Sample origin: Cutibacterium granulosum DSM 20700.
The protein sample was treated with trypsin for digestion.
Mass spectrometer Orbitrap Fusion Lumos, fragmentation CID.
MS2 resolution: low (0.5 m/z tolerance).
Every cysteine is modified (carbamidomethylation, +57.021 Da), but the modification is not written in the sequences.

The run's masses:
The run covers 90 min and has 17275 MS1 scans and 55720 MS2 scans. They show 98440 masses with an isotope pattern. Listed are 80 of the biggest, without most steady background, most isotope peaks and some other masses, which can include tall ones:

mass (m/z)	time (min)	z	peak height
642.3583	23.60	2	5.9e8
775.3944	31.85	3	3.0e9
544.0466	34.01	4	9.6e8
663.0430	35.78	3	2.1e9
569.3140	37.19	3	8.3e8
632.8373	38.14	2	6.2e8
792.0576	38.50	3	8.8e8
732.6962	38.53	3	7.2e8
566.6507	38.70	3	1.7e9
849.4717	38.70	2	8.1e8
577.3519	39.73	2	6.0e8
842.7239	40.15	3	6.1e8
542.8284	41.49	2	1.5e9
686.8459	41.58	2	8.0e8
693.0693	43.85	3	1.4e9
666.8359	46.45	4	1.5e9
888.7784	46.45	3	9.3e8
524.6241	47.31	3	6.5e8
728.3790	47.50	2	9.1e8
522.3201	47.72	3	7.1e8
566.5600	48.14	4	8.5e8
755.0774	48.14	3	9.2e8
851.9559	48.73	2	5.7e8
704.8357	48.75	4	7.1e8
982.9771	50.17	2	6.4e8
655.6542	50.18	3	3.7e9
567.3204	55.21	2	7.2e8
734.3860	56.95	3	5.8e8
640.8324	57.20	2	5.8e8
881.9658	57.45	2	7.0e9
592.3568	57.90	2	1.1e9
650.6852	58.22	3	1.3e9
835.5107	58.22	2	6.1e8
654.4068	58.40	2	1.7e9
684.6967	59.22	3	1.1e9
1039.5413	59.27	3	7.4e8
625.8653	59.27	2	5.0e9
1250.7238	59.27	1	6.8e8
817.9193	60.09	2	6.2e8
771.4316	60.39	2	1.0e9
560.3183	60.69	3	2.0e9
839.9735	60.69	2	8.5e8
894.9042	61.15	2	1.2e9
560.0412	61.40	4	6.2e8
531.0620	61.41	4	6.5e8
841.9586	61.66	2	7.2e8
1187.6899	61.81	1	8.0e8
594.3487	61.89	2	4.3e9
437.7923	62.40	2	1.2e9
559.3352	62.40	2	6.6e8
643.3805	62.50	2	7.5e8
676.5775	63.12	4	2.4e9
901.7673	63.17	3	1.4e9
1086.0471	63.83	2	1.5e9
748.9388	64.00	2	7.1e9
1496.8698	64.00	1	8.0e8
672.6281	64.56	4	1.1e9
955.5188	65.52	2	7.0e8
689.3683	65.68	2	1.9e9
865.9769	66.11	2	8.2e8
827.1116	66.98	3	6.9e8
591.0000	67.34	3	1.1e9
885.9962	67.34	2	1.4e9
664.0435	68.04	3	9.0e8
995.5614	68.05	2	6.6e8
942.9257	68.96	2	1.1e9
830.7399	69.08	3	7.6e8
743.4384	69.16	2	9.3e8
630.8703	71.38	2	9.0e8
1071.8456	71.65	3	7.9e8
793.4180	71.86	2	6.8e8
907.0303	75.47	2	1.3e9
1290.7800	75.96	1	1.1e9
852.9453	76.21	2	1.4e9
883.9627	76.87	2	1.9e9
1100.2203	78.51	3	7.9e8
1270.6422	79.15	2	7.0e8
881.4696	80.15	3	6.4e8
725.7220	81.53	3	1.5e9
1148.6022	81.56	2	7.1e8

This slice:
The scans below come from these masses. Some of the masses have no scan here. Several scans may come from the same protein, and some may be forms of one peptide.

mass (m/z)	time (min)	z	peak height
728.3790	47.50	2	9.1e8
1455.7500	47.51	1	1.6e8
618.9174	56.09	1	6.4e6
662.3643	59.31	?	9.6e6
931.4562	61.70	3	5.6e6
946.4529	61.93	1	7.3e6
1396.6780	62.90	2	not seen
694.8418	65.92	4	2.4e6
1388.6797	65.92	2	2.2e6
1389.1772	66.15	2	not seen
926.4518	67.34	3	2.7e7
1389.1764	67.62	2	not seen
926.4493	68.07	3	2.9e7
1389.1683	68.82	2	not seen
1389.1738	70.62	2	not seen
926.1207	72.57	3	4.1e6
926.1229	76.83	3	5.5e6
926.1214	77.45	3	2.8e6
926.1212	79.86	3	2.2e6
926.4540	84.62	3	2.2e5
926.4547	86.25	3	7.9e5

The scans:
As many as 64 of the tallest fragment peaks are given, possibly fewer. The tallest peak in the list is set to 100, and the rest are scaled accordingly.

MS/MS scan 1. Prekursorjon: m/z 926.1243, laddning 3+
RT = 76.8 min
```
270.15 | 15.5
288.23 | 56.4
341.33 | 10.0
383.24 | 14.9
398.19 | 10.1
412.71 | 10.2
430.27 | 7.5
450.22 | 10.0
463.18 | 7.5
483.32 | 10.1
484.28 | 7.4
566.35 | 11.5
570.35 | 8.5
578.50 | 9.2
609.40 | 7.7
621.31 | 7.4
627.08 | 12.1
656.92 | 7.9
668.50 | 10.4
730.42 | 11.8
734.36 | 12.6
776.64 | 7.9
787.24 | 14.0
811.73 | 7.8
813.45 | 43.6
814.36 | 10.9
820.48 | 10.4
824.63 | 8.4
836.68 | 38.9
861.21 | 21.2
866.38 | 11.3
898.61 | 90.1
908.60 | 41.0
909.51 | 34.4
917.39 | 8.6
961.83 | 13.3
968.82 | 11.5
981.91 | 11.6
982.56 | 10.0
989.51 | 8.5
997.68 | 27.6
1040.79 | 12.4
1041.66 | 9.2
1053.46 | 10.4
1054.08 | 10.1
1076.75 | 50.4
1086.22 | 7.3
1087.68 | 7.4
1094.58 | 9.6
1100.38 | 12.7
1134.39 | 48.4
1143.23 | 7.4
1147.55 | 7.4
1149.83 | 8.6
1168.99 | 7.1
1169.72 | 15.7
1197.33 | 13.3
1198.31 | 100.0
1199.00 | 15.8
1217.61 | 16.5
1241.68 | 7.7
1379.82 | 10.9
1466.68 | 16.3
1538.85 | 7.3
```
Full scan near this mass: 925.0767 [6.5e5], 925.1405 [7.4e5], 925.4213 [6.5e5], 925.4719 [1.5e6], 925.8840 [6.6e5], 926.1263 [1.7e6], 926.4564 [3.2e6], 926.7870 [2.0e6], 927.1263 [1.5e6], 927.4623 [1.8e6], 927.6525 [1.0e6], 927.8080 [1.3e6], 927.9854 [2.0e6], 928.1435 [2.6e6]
Candidates, best first:
* LGVIGANGMIEADIYGNVN[Deamidated]STHVMGSR (45%)
* LGVIGANGMIEADIYGN[Deamidated]VNSTHVMGSR (30%)
* LGVIGANGMIEADIYGNVNSTHVMGSR selected as M+1 (5%)
From: Acetyl-CoA hydrolase (L860_06380, A0A9X5R3K9), if the peptide is right
Identified fragments (first sequence):
1076.75 → y20 2+
813.45 → b9
908.60 → b10-H2O
836.68 → y24 3+
861.21 → y16 2+
270.15 → b3
383.24 → b4
787.24 → y7
1197.33 → y23 2+
814.36 → b9 isotope
483.32 → a6
450.22 → y4
982.56 → y18 2+
989.51 → y9
1241.68 → b13
621.31 → b13 2+
1168.99 → y22 2+

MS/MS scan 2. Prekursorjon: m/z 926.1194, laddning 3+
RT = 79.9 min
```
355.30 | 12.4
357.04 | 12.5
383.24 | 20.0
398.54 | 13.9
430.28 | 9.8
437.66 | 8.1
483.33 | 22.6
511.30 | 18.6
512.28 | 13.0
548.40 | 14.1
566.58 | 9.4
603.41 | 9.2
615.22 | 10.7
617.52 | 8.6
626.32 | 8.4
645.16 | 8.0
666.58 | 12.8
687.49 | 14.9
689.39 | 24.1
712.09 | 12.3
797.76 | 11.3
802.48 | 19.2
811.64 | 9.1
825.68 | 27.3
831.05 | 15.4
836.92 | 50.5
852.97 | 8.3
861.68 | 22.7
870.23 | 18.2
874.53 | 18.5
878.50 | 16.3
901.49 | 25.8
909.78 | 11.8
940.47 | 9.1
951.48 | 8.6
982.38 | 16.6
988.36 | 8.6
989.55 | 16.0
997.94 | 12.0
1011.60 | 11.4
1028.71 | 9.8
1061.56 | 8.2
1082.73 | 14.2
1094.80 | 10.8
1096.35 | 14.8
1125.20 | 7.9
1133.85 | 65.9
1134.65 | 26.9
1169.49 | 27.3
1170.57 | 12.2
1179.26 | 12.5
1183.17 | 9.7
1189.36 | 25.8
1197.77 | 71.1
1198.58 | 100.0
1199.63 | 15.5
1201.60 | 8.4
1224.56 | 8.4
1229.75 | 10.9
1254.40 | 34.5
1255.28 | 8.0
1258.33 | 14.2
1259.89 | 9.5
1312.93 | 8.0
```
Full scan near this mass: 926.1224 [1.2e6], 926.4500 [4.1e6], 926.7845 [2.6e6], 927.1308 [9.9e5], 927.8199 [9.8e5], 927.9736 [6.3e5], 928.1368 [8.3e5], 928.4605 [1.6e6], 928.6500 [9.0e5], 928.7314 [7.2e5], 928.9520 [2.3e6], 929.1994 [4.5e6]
Candidates, best first:
* LGVIGAN[Deamidated]GMIEADIYGNVNSTHVMGSR (65%)
* LGVIGANGMIEADIYGNVN[Deamidated]STHVMGSR (10%)
From: Acetyl-CoA hydrolase (L860_06380, A0A9X5R3K9), if the peptide is right
Identified fragments (first sequence):
1197.77 → y23 2+
1133.85 → y21 2+
1254.40 → y24 2+
825.68 → y15 2+
1169.49 → y22 2+
383.24 → b4
511.30 → b6
874.53 → y8
1258.33 → b25 2+ or y12
1229.75 → b24 2+
617.52 → y17 3+
988.36 → y9
626.32 → b7
1201.60 → y11

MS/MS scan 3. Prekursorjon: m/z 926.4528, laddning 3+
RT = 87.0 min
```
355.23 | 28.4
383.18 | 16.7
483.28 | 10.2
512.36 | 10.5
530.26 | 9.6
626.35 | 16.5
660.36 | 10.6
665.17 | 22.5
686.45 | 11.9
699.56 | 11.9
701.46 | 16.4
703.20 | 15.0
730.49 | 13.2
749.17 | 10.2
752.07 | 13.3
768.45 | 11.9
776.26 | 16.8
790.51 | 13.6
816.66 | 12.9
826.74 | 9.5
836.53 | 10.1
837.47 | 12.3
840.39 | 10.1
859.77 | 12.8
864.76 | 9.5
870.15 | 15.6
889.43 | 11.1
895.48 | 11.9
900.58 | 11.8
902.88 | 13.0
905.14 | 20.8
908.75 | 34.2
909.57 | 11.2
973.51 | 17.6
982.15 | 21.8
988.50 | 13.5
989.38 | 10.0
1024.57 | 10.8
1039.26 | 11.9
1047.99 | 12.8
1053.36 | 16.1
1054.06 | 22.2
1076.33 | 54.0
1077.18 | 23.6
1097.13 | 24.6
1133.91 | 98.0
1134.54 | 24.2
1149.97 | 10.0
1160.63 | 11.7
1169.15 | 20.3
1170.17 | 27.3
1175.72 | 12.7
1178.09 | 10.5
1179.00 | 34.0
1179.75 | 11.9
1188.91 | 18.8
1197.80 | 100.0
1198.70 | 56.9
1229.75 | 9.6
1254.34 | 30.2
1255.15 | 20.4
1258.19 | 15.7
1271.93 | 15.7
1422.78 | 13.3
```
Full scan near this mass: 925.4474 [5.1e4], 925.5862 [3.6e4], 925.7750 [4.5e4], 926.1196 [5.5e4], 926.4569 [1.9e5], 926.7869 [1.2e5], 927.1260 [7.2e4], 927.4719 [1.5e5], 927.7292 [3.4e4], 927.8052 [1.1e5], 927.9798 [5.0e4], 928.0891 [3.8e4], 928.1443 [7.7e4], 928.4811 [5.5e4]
Candidates, best first:
* LGVIGAN[Deamidated]GMIEADIYGN[Deamidated]VNSTHVMGSR (55%)
* LGVIGAN[Deamidated]GMIEADIYGNVN[Deamidated]STHVMGSR (15%)
* LGVIGANGMIEADIYGN[Deamidated]VNSTHVMGSR selected as M+1 (10%)
* LGVIGAN[Deamidated]GMIEADIYGNVNSTHVMGSR selected as M+1 (10%)
From: Acetyl-CoA hydrolase (L860_06380, A0A9X5R3K9)
Identified fragments (first sequence):
1197.80 → y23 2+
1133.91 → y21 2+
1076.33 → y20 2+
1254.34 → y24 2+
383.18 → b4
626.35 → b7
988.50 → y9
1422.78 → y13
1047.99 → y19 2+
895.48 → b18 2+
768.45 → y14 2+
686.45 → y6
989.38 → y9 isotope

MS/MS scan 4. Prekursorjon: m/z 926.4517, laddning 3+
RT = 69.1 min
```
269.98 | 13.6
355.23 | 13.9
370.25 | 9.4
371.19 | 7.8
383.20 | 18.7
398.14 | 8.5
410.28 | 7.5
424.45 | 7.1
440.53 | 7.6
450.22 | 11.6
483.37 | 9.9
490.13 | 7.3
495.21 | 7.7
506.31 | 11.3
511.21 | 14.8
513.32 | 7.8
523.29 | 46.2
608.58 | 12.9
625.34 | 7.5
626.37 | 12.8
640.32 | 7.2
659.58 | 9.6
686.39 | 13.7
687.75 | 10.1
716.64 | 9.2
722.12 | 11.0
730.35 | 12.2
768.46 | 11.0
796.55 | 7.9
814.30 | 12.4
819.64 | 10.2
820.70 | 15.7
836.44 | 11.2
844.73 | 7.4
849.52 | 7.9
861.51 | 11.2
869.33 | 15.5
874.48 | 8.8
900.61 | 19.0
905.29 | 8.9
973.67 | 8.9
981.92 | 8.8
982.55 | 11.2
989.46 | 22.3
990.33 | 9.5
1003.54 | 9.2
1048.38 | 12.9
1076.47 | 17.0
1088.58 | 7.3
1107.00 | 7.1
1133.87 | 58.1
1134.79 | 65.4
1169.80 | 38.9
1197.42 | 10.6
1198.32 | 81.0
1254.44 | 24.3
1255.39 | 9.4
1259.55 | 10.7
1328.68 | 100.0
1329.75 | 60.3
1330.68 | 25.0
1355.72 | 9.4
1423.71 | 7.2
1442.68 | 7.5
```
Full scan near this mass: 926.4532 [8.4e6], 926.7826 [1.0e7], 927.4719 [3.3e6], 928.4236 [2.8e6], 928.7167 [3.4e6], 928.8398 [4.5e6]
Candidates, best first:
* LGVIGAN[Deamidated]GMIEADIYGNVN[Deamidated]STHVMGSR (95%)
From: Acetyl-CoA hydrolase (L860_06380, A0A9X5R3K9)
Identified fragments:
1198.32 → y23 2+
1133.87 → y21 2+
1169.80 → y22 2+
1254.44 → y24 2+
989.46 → y9
383.20 → b4
1076.47 → y20 2+
511.21 → b6
355.23 → a4
686.39 → y6
269.98 → b3
1048.38 → y19 2+
626.37 → b7
814.30 → b9
450.22 → y4
836.44 → b17-H2O 2+
861.51 → y16 2+
982.55 → y18 2+
768.46 → y14 2+
1259.55 → y12
483.37 → a6
990.33 → y9 isotope
1355.72 → b14
973.67 → y18-H2O 2+
874.48 → y8
796.55 → b9-H2O
495.21 → y9 2+
1088.58 → y10

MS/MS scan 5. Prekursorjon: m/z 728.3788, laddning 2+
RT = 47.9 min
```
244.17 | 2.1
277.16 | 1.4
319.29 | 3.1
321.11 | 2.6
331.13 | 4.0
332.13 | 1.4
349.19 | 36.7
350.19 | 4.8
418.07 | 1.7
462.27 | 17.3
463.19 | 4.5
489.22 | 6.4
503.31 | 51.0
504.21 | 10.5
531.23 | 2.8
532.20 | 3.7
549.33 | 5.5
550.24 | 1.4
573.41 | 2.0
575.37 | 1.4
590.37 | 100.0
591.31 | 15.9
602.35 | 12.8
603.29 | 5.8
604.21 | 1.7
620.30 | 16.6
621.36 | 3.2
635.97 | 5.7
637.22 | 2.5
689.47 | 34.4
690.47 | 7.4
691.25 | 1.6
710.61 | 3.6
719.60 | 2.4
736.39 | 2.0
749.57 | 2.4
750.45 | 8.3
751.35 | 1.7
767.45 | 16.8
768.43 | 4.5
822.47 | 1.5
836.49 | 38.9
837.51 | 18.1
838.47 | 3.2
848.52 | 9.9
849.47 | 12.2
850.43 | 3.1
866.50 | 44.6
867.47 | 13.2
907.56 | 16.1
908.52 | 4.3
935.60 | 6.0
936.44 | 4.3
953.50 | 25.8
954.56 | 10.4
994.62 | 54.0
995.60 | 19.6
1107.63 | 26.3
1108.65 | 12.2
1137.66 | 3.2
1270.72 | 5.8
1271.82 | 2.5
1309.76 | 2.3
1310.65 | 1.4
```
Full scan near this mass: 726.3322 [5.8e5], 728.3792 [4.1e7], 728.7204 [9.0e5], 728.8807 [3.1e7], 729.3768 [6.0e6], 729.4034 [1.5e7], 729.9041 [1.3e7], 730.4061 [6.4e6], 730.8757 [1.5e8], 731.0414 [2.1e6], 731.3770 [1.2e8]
Candidates, best first:
* NAYISAFVSPSTAK (99%)
From: Acetyl-CoA hydrolase (L860_06380, A0A9X5R3K9)
Identified fragments:
590.37 → y6
994.62 → y10
503.31 → y5
866.50 → b8
836.49 → y8
349.19 → b3
689.47 → y7
1107.63 → y11
953.50 → b9
995.60 → y10 isotope
837.51 → y8 isotope
462.27 → b4
767.45 → b7
620.30 → b6
907.56 → y9
591.31 → y6 isotope
867.47 → b8 isotope
602.35 → b6-H2O
1108.65 → y11 isotope
849.47 → b8-NH3
504.21 → y5 isotope
954.56 → b9 isotope
848.52 → b8-H2O
750.45 → b7-NH3
690.47 → y7 isotope
935.60 → b9-H2O
1270.72 → y12
635.97 → y12 2+
549.33 → b5
350.19 → b3 isotope
768.43 → b7 isotope
463.19 → b4 isotope
908.52 → y9 isotope
331.13 → b3-H2O
532.20 → b5-NH3
621.36 → b6 isotope
1137.66 → b11
319.29 → y3
850.43 → b8-NH3 isotope
531.23 → b5-H2O
321.11 → a3
1271.82 → y12 isotope
719.60 → parent-H2O 2+
1309.76 → b13
751.35 → b7-NH3 isotope
550.24 → b5 isotope
1310.65 → b13 isotope

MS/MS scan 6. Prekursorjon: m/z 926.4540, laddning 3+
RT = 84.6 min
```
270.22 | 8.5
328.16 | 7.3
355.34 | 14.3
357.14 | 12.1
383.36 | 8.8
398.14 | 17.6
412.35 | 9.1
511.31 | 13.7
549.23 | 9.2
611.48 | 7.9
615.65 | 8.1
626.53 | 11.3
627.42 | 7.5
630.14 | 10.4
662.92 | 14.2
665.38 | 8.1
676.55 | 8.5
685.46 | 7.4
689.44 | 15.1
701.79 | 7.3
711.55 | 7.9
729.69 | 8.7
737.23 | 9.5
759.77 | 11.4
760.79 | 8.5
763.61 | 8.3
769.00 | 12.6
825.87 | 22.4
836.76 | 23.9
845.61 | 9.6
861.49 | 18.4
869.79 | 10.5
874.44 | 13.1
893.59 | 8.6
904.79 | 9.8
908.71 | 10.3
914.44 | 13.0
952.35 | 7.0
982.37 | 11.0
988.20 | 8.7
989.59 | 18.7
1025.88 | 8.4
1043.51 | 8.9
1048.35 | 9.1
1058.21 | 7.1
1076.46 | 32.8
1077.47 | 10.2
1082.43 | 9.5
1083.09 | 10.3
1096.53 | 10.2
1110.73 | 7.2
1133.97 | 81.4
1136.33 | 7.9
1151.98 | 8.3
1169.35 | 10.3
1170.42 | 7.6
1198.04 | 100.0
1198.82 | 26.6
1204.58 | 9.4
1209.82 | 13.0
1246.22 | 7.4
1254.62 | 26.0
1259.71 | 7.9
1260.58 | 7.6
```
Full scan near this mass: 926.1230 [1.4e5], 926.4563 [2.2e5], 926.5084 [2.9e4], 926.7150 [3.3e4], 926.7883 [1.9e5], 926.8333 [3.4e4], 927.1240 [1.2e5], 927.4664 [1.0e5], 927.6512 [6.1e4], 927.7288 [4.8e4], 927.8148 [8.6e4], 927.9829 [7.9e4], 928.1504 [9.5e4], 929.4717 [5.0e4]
The same precursor as scan 4, but 16 min later. Recurring here: scan 4's y9, y12, y16 2+, y19 2+, y20 2+, y21 2+, y23 2+ and y24 2+.
Candidates, best first:
* LGVIGAN[Deamidated]GMIEADIYGNVN[Deamidated]STHVMGSR (75%)
* LGVIGAN[Deamidated]GMIEADIYGN[Deamidated]VNSTHVMGSR (15%)
From: Acetyl-CoA hydrolase (L860_06380, A0A9X5R3K9)
Identified fragments (first sequence):
1198.04 → y23 2+
1133.97 → y21 2+
1076.46 → y20 2+
1254.62 → y24 2+
825.87 → y15 2+
989.59 → y9
861.49 → y16 2+
355.34 → a4
511.31 → b6
874.44 → y8
626.53 → b7
845.61 → b17 2+
549.23 → y5
1048.35 → y19 2+
412.35 → a5
383.36 → b4
270.22 → b3
665.38 → b8-H2O
1259.71 → y12
1260.58 → y12 isotope
1110.73 → b12-NH3
952.35 → b19 2+

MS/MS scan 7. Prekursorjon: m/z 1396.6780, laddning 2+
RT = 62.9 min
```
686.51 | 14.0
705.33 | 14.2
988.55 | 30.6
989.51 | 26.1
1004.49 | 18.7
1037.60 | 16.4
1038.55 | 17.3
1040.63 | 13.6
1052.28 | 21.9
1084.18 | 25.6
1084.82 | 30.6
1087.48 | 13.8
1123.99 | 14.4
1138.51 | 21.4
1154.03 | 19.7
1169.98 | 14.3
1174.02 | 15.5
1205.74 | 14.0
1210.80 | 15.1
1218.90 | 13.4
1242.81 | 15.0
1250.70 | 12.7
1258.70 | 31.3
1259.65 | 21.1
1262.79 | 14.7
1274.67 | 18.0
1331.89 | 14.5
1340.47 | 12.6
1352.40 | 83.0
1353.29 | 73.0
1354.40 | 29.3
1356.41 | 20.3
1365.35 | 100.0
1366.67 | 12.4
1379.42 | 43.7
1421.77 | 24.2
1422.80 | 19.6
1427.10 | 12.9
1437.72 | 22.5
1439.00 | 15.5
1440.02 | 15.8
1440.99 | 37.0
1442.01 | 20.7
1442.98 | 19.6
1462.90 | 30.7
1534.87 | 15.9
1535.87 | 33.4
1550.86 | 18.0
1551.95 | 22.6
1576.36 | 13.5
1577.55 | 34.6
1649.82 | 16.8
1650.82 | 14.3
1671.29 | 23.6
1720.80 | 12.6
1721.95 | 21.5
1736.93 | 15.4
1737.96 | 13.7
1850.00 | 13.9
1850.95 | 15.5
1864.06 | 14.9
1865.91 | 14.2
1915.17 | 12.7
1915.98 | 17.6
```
Against scan 4, the neutral mass is about 15.01 Da heavier. Recurring here: scan 4's y6. Moved by the same mass, divided by the ion's charge: that scan's y20 2+ to 1084.18, y23 2+ to 1205.74.
Candidates, best first:
* LGVIGAN[Deamidated]GM[Oxidation]IEADIYGNVNSTHVMGSR (55%)
* LGVIGAN[Deamidated]GMIEADIYGNVNSTHVM[Oxidation]GSR (10%)
* LGVIGANGM[Oxidation]IEADIYGN[Deamidated]VNSTHVMGSR (5%)
From: Acetyl-CoA hydrolase (L860_06380, A0A9X5R3K9), if the peptide is right
Identified fragments (first sequence):
1258.70 → y12 or b13
988.55 → y9
1084.18 → y20 2+
1421.77 → y13
1422.80 → y13 isotope
1649.82 → y15
1534.87 → y14 or b15
1850.95 → y17 isotope
1650.82 → y15 isotope
1205.74 → y23 2+
686.51 → y6
1850.00 → y17
1087.48 → y10
1340.47 → y26 2+
1720.80 → y16

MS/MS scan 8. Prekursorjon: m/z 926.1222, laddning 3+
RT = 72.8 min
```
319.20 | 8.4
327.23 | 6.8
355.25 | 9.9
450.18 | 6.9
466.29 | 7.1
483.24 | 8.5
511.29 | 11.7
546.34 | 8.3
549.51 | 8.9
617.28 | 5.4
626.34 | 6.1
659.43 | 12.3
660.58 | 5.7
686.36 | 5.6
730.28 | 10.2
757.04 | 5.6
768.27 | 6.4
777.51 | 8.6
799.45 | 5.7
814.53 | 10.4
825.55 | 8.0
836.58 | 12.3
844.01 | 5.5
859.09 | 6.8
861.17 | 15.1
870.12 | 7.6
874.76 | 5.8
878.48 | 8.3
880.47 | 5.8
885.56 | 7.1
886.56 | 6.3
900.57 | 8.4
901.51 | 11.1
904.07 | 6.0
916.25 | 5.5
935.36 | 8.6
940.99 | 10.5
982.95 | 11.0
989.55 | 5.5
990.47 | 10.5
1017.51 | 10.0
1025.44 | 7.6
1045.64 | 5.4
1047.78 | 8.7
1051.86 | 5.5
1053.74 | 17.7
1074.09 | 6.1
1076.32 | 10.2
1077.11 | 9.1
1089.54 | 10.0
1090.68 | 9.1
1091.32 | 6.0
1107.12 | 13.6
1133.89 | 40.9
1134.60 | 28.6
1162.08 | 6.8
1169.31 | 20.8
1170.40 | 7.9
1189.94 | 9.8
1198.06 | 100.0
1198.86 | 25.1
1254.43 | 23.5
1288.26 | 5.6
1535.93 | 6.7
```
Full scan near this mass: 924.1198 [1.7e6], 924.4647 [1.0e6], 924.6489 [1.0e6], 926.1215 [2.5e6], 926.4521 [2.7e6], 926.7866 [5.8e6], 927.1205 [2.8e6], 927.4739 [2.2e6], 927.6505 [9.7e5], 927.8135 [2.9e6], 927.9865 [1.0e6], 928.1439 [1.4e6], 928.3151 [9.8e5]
Compared with scan 4, this peptide measures about 0.99 Da lighter. Recurring here: that scan's y4, y6, y14 2+, y16 2+, y20 2+, y21 2+, y22 2+ and y24 2+.
Candidates, best first:
* LGVIGAN[Deamidated]GMIEADIYGNVNSTHVMGSR (65%)
* LGVIGANGMIEADIYGNVN[Deamidated]STHVMGSR (25%)
* LGVIGANGMIEADIYGN[Deamidated]VNSTHVMGSR (5%)
From: Acetyl-CoA hydrolase (L860_06380, A0A9X5R3K9)
Identified fragments (first sequence):
1133.89 → y21 2+
1254.43 → y24 2+
1169.31 → y22 2+
861.17 → y16 2+
836.58 → b17-H2O 2+ or y24 3+
511.29 → b6
814.53 → b9
1076.32 → y20 2+
355.25 → a4
549.51 → y5
1047.78 → y19 2+
483.24 → a6
319.20 → y3
825.55 → y15 2+
450.18 → y4
768.27 → y14 2+
626.34 → b7
686.36 → y6

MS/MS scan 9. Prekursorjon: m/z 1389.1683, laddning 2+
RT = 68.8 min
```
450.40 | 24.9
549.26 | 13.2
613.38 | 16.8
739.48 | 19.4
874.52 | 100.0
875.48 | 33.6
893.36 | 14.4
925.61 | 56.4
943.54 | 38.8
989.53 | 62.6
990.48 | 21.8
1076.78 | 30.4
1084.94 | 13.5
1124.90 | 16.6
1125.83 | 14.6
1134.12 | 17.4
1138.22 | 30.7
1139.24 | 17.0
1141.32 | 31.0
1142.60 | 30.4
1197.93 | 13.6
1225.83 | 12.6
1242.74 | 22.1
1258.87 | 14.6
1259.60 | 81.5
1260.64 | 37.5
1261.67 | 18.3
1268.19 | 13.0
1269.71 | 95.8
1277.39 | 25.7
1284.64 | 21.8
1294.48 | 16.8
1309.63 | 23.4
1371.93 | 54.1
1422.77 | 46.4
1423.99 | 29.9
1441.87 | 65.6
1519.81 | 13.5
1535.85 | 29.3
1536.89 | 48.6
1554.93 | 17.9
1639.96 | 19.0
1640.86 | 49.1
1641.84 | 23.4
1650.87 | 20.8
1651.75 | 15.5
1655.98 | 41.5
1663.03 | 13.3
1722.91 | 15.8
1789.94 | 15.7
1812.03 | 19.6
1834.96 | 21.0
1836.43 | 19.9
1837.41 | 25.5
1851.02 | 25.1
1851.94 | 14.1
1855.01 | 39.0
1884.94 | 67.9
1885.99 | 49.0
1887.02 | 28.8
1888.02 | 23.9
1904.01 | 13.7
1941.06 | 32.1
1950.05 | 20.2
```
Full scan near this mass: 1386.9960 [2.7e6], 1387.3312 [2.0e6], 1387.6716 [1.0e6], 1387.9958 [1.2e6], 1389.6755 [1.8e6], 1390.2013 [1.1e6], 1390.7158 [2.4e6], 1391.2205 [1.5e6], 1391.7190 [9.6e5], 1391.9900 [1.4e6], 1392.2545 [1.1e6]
Candidates, best first:
* LGVIGAN[Deamidated]GMIEADIYGNVN[Deamidated]STHVMGSR (45%)
From: Acetyl-CoA hydrolase (L860_06380, A0A9X5R3K9), if the peptide is right
Identified fragments:
874.52 → y8
1259.60 → y12
989.53 → y9
1422.77 → y13
1260.64 → y12 isotope
875.48 → y8 isotope
1076.78 → y20 2+
1535.85 → y14
1851.02 → y17
450.40 → y4
1242.74 → b13
990.48 → y9 isotope
1650.87 → y15
1134.12 → y21 2+
1651.75 → y15 isotope
1258.87 → b25 2+
1851.94 → y17 isotope
1904.01 → b19
549.26 → y5

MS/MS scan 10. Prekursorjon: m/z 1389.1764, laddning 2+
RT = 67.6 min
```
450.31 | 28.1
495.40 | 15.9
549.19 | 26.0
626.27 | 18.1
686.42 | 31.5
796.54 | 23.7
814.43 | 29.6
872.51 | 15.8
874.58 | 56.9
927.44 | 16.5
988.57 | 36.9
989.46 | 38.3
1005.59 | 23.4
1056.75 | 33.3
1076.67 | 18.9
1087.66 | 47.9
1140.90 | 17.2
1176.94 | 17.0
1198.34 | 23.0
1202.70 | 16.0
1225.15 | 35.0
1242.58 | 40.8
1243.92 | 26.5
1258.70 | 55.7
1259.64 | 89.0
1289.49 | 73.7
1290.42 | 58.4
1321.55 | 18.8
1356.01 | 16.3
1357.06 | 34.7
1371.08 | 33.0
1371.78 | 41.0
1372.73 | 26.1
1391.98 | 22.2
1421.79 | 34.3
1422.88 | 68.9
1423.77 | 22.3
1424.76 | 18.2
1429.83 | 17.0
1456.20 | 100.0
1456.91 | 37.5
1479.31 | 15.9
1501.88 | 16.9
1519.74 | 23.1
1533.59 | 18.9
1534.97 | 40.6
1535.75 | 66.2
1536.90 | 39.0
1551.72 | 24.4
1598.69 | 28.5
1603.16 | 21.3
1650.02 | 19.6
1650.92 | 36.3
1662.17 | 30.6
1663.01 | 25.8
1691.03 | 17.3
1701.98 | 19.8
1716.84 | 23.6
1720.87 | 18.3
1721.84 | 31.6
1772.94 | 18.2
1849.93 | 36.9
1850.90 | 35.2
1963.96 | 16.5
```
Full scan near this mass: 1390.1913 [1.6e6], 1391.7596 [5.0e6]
The same neutral mass as scan 4, in a different charge state. A modification may sit on another residue here, which would move the fragments between the two sites. The peaks in common include that scan's b9, b14, y4, y6, y8, y12, y20 2+ and y23 2+.
Candidates, best first:
* LGVIGAN[Deamidated]GMIEADIYGN[Deamidated]VNSTHVMGSR (85%)
* LGVIGAN[Deamidated]GMIEADIYGNVN[Deamidated]STHVMGSR (5%)
From: Acetyl-CoA hydrolase (L860_06380, A0A9X5R3K9)
Identified fragments (first sequence):
1259.64 → y12
1422.88 → y13
1535.75 → y14
874.58 → y8
1258.70 → b25 2+
1087.66 → y10
1242.58 → b13
1536.90 → y14 isotope
988.57 → y9
1650.92 → y15
1850.90 → y17
1056.75 → b11
1721.84 → y16
686.42 → y6
814.43 → b9
450.31 → y4
549.19 → y5
796.54 → b9-H2O
1198.34 → y23 2+
1423.77 → y13 isotope
1076.67 → y20 2+
1772.94 → b18-NH3
626.27 → b7
1691.03 → b17
1501.88 → b15-NH3
1963.96 → y18
927.44 → b10
1356.01 → b14
1202.70 → y11

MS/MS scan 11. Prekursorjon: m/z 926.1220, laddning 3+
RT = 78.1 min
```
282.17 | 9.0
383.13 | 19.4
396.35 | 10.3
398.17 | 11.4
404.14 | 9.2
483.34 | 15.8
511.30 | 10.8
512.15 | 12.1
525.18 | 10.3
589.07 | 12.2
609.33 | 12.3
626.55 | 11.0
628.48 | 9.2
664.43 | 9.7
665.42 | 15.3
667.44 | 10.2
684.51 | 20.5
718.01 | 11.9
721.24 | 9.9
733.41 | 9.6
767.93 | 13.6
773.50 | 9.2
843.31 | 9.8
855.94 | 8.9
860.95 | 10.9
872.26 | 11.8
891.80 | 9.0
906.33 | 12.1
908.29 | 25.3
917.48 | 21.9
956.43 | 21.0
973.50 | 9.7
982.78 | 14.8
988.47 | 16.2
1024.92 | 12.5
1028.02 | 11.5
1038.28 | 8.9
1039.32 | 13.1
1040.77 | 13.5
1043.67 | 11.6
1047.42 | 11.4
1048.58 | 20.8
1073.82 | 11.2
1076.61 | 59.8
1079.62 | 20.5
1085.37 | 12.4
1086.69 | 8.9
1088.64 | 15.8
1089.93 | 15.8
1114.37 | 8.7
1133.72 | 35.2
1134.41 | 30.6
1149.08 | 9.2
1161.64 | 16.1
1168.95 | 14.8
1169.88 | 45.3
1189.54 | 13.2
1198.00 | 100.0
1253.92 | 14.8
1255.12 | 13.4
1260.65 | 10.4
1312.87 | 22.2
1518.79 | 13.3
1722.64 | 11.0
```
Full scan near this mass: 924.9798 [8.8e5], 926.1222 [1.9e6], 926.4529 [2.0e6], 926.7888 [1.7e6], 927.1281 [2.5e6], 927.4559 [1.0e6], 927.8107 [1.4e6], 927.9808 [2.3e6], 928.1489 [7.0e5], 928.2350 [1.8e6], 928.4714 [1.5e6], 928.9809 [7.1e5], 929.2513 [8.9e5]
Relative to scan 4, the neutral mass is about 0.99 Da lighter. The peaks in common include that scan's b4, b6, b7, y21 2+ and y23 2+.
Candidates, best first:
* LGVIGAN[Deamidated]GMIEADIYGNVNSTHVMGSR (65%)
From: Acetyl-CoA hydrolase (L860_06380, A0A9X5R3K9), if the peptide is right
Identified fragments:
1198.00 → y23 2+
1133.72 → y21 2+
383.13 → b4
988.47 → y9
483.34 → a6
665.42 → b8-H2O
1168.95 → y22 2+
1253.92 → y24 2+
767.93 → y14 2+
1518.79 → b15
609.33 → b7-NH3
718.01 → y20 3+
1047.42 → y19 2+
626.55 → b7
860.95 → y16 2+
511.30 → b6

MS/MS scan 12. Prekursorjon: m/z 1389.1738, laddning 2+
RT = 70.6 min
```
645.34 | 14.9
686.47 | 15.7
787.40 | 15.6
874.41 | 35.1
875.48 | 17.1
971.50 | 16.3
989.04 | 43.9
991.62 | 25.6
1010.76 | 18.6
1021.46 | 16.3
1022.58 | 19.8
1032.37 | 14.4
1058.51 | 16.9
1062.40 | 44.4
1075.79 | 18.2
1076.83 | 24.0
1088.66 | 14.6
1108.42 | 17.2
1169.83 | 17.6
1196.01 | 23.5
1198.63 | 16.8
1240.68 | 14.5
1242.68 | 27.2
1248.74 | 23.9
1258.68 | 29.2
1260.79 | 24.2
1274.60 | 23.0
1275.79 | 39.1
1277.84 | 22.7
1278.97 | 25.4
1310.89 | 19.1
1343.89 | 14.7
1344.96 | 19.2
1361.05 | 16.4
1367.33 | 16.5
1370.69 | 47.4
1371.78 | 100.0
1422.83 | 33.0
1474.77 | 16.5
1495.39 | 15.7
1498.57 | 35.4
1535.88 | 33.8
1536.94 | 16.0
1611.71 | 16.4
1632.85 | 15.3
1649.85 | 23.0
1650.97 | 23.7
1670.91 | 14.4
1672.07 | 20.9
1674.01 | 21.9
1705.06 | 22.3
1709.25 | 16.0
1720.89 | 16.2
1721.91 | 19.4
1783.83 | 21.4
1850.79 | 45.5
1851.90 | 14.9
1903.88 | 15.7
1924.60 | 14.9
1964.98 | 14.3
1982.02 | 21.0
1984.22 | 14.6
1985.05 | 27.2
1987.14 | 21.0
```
The same neutral mass as scan 4, at another charge, but 2 min later. Shared peaks include scan 4's y6, y8, y10, y20 2+ and y22 2+.
Candidates, best first:
* LGVIGAN[Deamidated]GMIEADIYGNVN[Deamidated]STHVMGSR (75%)
From: Acetyl-CoA hydrolase (L860_06380, A0A9X5R3K9), if the peptide is right
Identified fragments:
1850.79 → y17
874.41 → y8
1535.88 → y14
1422.83 → y13
1242.68 → b13
1076.83 → y20 2+
1721.91 → y16
1169.83 → y22 2+
875.48 → y8 isotope
971.50 → y9-H2O
1536.94 → y14 isotope
1903.88 → b19
686.47 → y6
787.40 → y7
1632.85 → y15-H2O
1851.90 → y17 isotope
1088.66 → y10

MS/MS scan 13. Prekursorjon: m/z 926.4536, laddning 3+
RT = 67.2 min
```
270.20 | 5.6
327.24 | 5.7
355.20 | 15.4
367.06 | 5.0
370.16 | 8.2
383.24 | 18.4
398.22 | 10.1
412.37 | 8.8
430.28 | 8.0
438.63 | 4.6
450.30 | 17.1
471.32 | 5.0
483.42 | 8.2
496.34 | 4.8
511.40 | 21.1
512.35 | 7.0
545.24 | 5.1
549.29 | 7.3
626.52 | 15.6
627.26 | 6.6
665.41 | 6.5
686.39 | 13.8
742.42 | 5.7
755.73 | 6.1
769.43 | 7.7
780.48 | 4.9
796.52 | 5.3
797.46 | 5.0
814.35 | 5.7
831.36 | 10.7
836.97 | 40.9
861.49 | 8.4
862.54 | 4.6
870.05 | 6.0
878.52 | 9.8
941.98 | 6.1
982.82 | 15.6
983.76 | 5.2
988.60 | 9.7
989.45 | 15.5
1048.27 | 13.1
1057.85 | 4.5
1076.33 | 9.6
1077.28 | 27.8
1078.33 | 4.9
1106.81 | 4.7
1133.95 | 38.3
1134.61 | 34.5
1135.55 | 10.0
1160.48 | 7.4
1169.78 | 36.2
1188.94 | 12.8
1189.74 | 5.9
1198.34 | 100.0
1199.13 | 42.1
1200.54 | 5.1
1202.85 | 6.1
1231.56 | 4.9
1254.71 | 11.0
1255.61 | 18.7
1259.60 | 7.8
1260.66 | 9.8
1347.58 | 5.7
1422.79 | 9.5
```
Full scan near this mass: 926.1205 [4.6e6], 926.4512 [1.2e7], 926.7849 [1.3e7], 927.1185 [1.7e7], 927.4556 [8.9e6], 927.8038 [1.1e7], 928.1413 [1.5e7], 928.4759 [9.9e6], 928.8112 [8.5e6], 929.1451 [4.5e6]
The same neutral mass as scan 10, at another charge and at about the same time. A modification may sit on another residue here, which would move the fragments between the two sites. Shared peaks include scan 10's b9, y4, y5, y6, y12, y13, y20 2+ and y23 2+.
Candidates, best first:
* LGVIGAN[Deamidated]GMIEADIYGNVN[Deamidated]STHVMGSR (80%)
* LGVIGAN[Deamidated]GMIEADIYGN[Deamidated]VNSTHVMGSR (15%)
From: Acetyl-CoA hydrolase (L860_06380, A0A9X5R3K9)
Identified fragments (first sequence):
1198.34 → y23 2+
1133.95 → y21 2+
1169.78 → y22 2+
511.40 → b6
383.24 → b4
450.30 → y4
982.82 → y18 2+
626.52 → b7
989.45 → y9
686.39 → y6
1048.27 → y19 2+
1254.71 → y24 2+
1076.33 → y20 2+
1422.79 → y13
412.37 → a5
861.49 → y16 2+
483.42 → a6
1259.60 → y12
769.43 → y7-H2O
549.29 → y5
512.35 → b6 isotope
665.41 → b8-H2O
814.35 → b9
270.20 → b3
796.52 → b9-H2O

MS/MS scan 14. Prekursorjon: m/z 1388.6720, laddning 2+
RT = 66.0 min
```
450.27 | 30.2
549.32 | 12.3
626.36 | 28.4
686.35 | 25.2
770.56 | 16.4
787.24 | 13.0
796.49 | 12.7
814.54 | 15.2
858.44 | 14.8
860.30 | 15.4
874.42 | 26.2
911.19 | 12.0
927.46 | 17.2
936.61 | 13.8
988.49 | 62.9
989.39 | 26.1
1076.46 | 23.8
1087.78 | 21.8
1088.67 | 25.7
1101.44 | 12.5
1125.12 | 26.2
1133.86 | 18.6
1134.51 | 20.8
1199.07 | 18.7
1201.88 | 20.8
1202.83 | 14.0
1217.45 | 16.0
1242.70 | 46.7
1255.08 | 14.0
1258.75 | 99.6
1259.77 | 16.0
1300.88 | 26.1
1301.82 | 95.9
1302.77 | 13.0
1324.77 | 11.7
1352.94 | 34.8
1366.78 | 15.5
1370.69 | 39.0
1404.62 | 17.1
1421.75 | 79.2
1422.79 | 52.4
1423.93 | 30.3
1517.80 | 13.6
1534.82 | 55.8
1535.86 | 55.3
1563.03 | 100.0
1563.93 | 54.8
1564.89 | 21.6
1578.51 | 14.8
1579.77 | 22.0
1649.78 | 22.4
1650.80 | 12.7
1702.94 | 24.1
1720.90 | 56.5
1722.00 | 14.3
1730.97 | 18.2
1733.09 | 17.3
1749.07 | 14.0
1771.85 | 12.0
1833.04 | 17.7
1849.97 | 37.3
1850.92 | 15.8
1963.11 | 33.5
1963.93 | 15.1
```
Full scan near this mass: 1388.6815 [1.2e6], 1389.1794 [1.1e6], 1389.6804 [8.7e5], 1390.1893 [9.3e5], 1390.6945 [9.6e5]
Against scan 4, this peptide measures about 1.00 Da lighter. Recurring here: scan 4's b7, b9, y4, y6, y8 and y21 2+.
Candidates, best first:
* LGVIGAN[Deamidated]GMIEADIYGNVNSTHVMGSR (90%)
From: Acetyl-CoA hydrolase (L860_06380, A0A9X5R3K9)
Identified fragments:
1258.75 → y12
1301.82 → b26 2+
1421.75 → y13
988.49 → y9
1720.90 → y16
1534.82 → y14
1535.86 → y14 isotope
1422.79 → y13 isotope
1242.70 → b13
1849.97 → y17
1963.11 → y18
450.27 → y4
626.36 → b7
874.42 → y8
989.39 → y9 isotope
686.35 → y6
1702.94 → y16-H2O
1649.78 → y15
1087.78 → y10
1133.86 → y21 2+
927.46 → b10
1404.62 → y13-NH3
1259.77 → y12 isotope
1850.92 → y17 isotope
814.54 → b9
1963.93 → y18 isotope
1722.00 → y16 isotope
1517.80 → y14-NH3
1650.80 → y15 isotope
796.49 → b9-H2O
549.32 → y5
1771.85 → b18-NH3

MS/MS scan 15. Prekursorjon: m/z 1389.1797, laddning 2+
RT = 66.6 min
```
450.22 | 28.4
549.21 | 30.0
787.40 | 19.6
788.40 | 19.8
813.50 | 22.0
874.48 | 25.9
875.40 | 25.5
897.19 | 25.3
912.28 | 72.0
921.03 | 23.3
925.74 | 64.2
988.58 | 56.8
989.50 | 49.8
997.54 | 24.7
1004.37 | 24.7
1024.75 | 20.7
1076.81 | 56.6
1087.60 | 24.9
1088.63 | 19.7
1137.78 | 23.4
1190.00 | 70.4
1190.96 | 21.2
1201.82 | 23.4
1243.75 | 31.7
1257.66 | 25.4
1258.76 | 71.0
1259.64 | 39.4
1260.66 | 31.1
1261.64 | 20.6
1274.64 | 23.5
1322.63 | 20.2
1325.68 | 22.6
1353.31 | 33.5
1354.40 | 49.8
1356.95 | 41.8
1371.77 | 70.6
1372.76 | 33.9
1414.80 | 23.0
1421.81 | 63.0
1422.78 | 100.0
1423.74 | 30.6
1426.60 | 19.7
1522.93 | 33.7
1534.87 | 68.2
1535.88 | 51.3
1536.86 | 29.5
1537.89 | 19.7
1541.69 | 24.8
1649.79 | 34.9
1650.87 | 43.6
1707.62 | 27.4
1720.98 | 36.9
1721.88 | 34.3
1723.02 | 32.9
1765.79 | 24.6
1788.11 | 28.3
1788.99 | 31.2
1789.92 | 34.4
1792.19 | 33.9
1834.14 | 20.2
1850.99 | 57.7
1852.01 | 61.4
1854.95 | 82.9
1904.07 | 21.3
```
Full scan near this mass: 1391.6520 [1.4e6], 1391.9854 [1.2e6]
Candidates, best first:
* LGVIGANGMIEADIYGN[Deamidated]VNSTHVMGSR selected as M+1 (55%)
* LGVIGANGMIEADIYGNVN[Deamidated]STHVMGSR selected as M+1 (30%)
* LGVIGAN[Deamidated]GMIEADIYGNVNSTHVMGSR selected as M+1 (5%)
From: Acetyl-CoA hydrolase (L860_06380, A0A9X5R3K9)
Identified fragments (first sequence):
1422.78 → y13
1852.01 → y17 isotope
1850.99 → y17
988.58 → y9
1076.81 → y20 2+
1535.88 → y14
1650.87 → y15
1721.88 → y16
1723.02 → y16 isotope
1423.74 → y13 isotope
1536.86 → y14 isotope
450.22 → y4
874.48 → y8
1087.60 → y10
813.50 → b9
1088.63 → y10 isotope
787.40 → y7

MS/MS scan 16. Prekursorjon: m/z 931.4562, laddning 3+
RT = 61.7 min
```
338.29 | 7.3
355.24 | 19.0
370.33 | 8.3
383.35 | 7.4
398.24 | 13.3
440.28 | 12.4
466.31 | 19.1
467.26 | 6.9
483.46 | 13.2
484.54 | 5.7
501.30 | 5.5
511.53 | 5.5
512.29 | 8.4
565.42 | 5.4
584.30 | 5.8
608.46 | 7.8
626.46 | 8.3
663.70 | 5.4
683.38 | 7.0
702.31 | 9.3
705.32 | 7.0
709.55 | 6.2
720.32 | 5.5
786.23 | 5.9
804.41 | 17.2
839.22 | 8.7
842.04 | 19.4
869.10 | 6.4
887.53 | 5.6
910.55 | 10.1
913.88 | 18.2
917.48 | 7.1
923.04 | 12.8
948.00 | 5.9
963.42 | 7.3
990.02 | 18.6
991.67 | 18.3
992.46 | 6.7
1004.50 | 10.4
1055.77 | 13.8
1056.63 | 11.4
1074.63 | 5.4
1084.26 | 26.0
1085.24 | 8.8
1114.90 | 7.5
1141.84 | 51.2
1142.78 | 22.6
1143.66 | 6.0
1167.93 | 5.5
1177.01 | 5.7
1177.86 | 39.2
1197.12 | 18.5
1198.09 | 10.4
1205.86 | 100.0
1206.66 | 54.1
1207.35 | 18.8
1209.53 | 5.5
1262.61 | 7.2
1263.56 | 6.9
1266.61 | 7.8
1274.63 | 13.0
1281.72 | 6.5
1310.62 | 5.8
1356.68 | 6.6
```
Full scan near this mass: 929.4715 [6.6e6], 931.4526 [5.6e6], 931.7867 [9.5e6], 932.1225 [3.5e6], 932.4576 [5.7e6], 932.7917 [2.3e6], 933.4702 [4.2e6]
Against scan 10, this peptide measures about 15.01 Da heavier. The peaks in common include scan 10's b7. Moved by the same mass, divided by the ion's charge: that scan's y12 to 1274.63, y20 2+ to 1084.26, y23 2+ to 1205.86.
Candidates, best first:
* LGVIGAN[Deamidated]GMIEADIYGNVNSTHVM[Oxidation]GSR (85%)
From: Acetyl-CoA hydrolase (L860_06380, A0A9X5R3K9)
Identified fragments:
1205.86 → y23 2+
1141.84 → y21 2+
1084.26 → y20 2+
842.04 → y24 3+
466.31 → y4
990.02 → y18 2+
804.41 → y23 3+
1055.77 → y19 2+
1274.63 → y12
440.28 → b5
1004.50 → y9
910.55 → b10-NH3
702.31 → y6
626.46 → b7
608.46 → b7-H2O
383.35 → b4
683.38 → b8
467.26 → y4 isotope
1177.01 → y22 2+
565.42 → y5

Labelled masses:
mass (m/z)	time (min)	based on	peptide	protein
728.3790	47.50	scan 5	NAYISAFVSPSTAK	Acetyl-CoA hydrolase (A0A9X5R3K9)
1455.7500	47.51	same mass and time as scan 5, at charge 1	NAYISAFVSPSTAK	Acetyl-CoA hydrolase (A0A9X5R3K9)
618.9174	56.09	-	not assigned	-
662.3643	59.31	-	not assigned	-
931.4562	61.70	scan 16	LGVIGAN[Deamidated]GMIEADIYGNVNSTHVM[Oxidation]GSR	Acetyl-CoA hydrolase (A0A9X5R3K9)
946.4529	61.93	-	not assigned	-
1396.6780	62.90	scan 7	LGVIGAN[Deamidated]GM[Oxidation]IEADIYGNVNSTHVMGSR (uncertain)	Acetyl-CoA hydrolase (A0A9X5R3K9), if the peptide is right
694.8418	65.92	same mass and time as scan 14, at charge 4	LGVIGAN[Deamidated]GMIEADIYGNVNSTHVMGSR	Acetyl-CoA hydrolase (A0A9X5R3K9)
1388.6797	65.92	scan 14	LGVIGAN[Deamidated]GMIEADIYGNVNSTHVMGSR	Acetyl-CoA hydrolase (A0A9X5R3K9)
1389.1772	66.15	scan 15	LGVIGANGMIEADIYGN[Deamidated]VNSTHVMGSR selected as M+1 (uncertain)	Acetyl-CoA hydrolase (A0A9X5R3K9)
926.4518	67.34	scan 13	LGVIGAN[Deamidated]GMIEADIYGNVN[Deamidated]STHVMGSR (site uncertain)	Acetyl-CoA hydrolase (A0A9X5R3K9)
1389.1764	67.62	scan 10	LGVIGAN[Deamidated]GMIEADIYGN[Deamidated]VNSTHVMGSR (site uncertain)	Acetyl-CoA hydrolase (A0A9X5R3K9)
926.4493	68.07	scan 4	LGVIGAN[Deamidated]GMIEADIYGNVN[Deamidated]STHVMGSR	Acetyl-CoA hydrolase (A0A9X5R3K9)
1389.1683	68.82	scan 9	LGVIGAN[Deamidated]GMIEADIYGNVN[Deamidated]STHVMGSR (only a guess)	Acetyl-CoA hydrolase (A0A9X5R3K9), if the peptide is right
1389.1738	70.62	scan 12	LGVIGAN[Deamidated]GMIEADIYGNVN[Deamidated]STHVMGSR (uncertain)	Acetyl-CoA hydrolase (A0A9X5R3K9), if the peptide is right
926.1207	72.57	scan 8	LGVIGAN[Deamidated]GMIEADIYGNVNSTHVMGSR (site uncertain)	Acetyl-CoA hydrolase (A0A9X5R3K9)
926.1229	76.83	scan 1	LGVIGANGMIEADIYGNVN[Deamidated]STHVMGSR (only a guess)	Acetyl-CoA hydrolase (A0A9X5R3K9), if the peptide is right
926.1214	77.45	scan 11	LGVIGAN[Deamidated]GMIEADIYGNVNSTHVMGSR (uncertain)	Acetyl-CoA hydrolase (A0A9X5R3K9), if the peptide is right
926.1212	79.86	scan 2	LGVIGAN[Deamidated]GMIEADIYGNVNSTHVMGSR (uncertain)	Acetyl-CoA hydrolase (A0A9X5R3K9), if the peptide is right
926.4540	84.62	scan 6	LGVIGAN[Deamidated]GMIEADIYGNVN[Deamidated]STHVMGSR (site uncertain)	Acetyl-CoA hydrolase (A0A9X5R3K9)
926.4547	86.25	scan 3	LGVIGAN[Deamidated]GMIEADIYGN[Deamidated]VNSTHVMGSR (modification uncertain)	Acetyl-CoA hydrolase (A0A9X5R3K9)

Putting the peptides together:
- Scans 3, 4, 5, 6, 8, 10, 13, 14, 15 and 16: 2 peptides of Acetyl-CoA hydrolase (L860_06380, A0A9X5R3K9). These scans cover residues 354-380 and 394-407 of its 504 residues. Scans 1, 2, 7, 9, 11 and 12 may belong here too.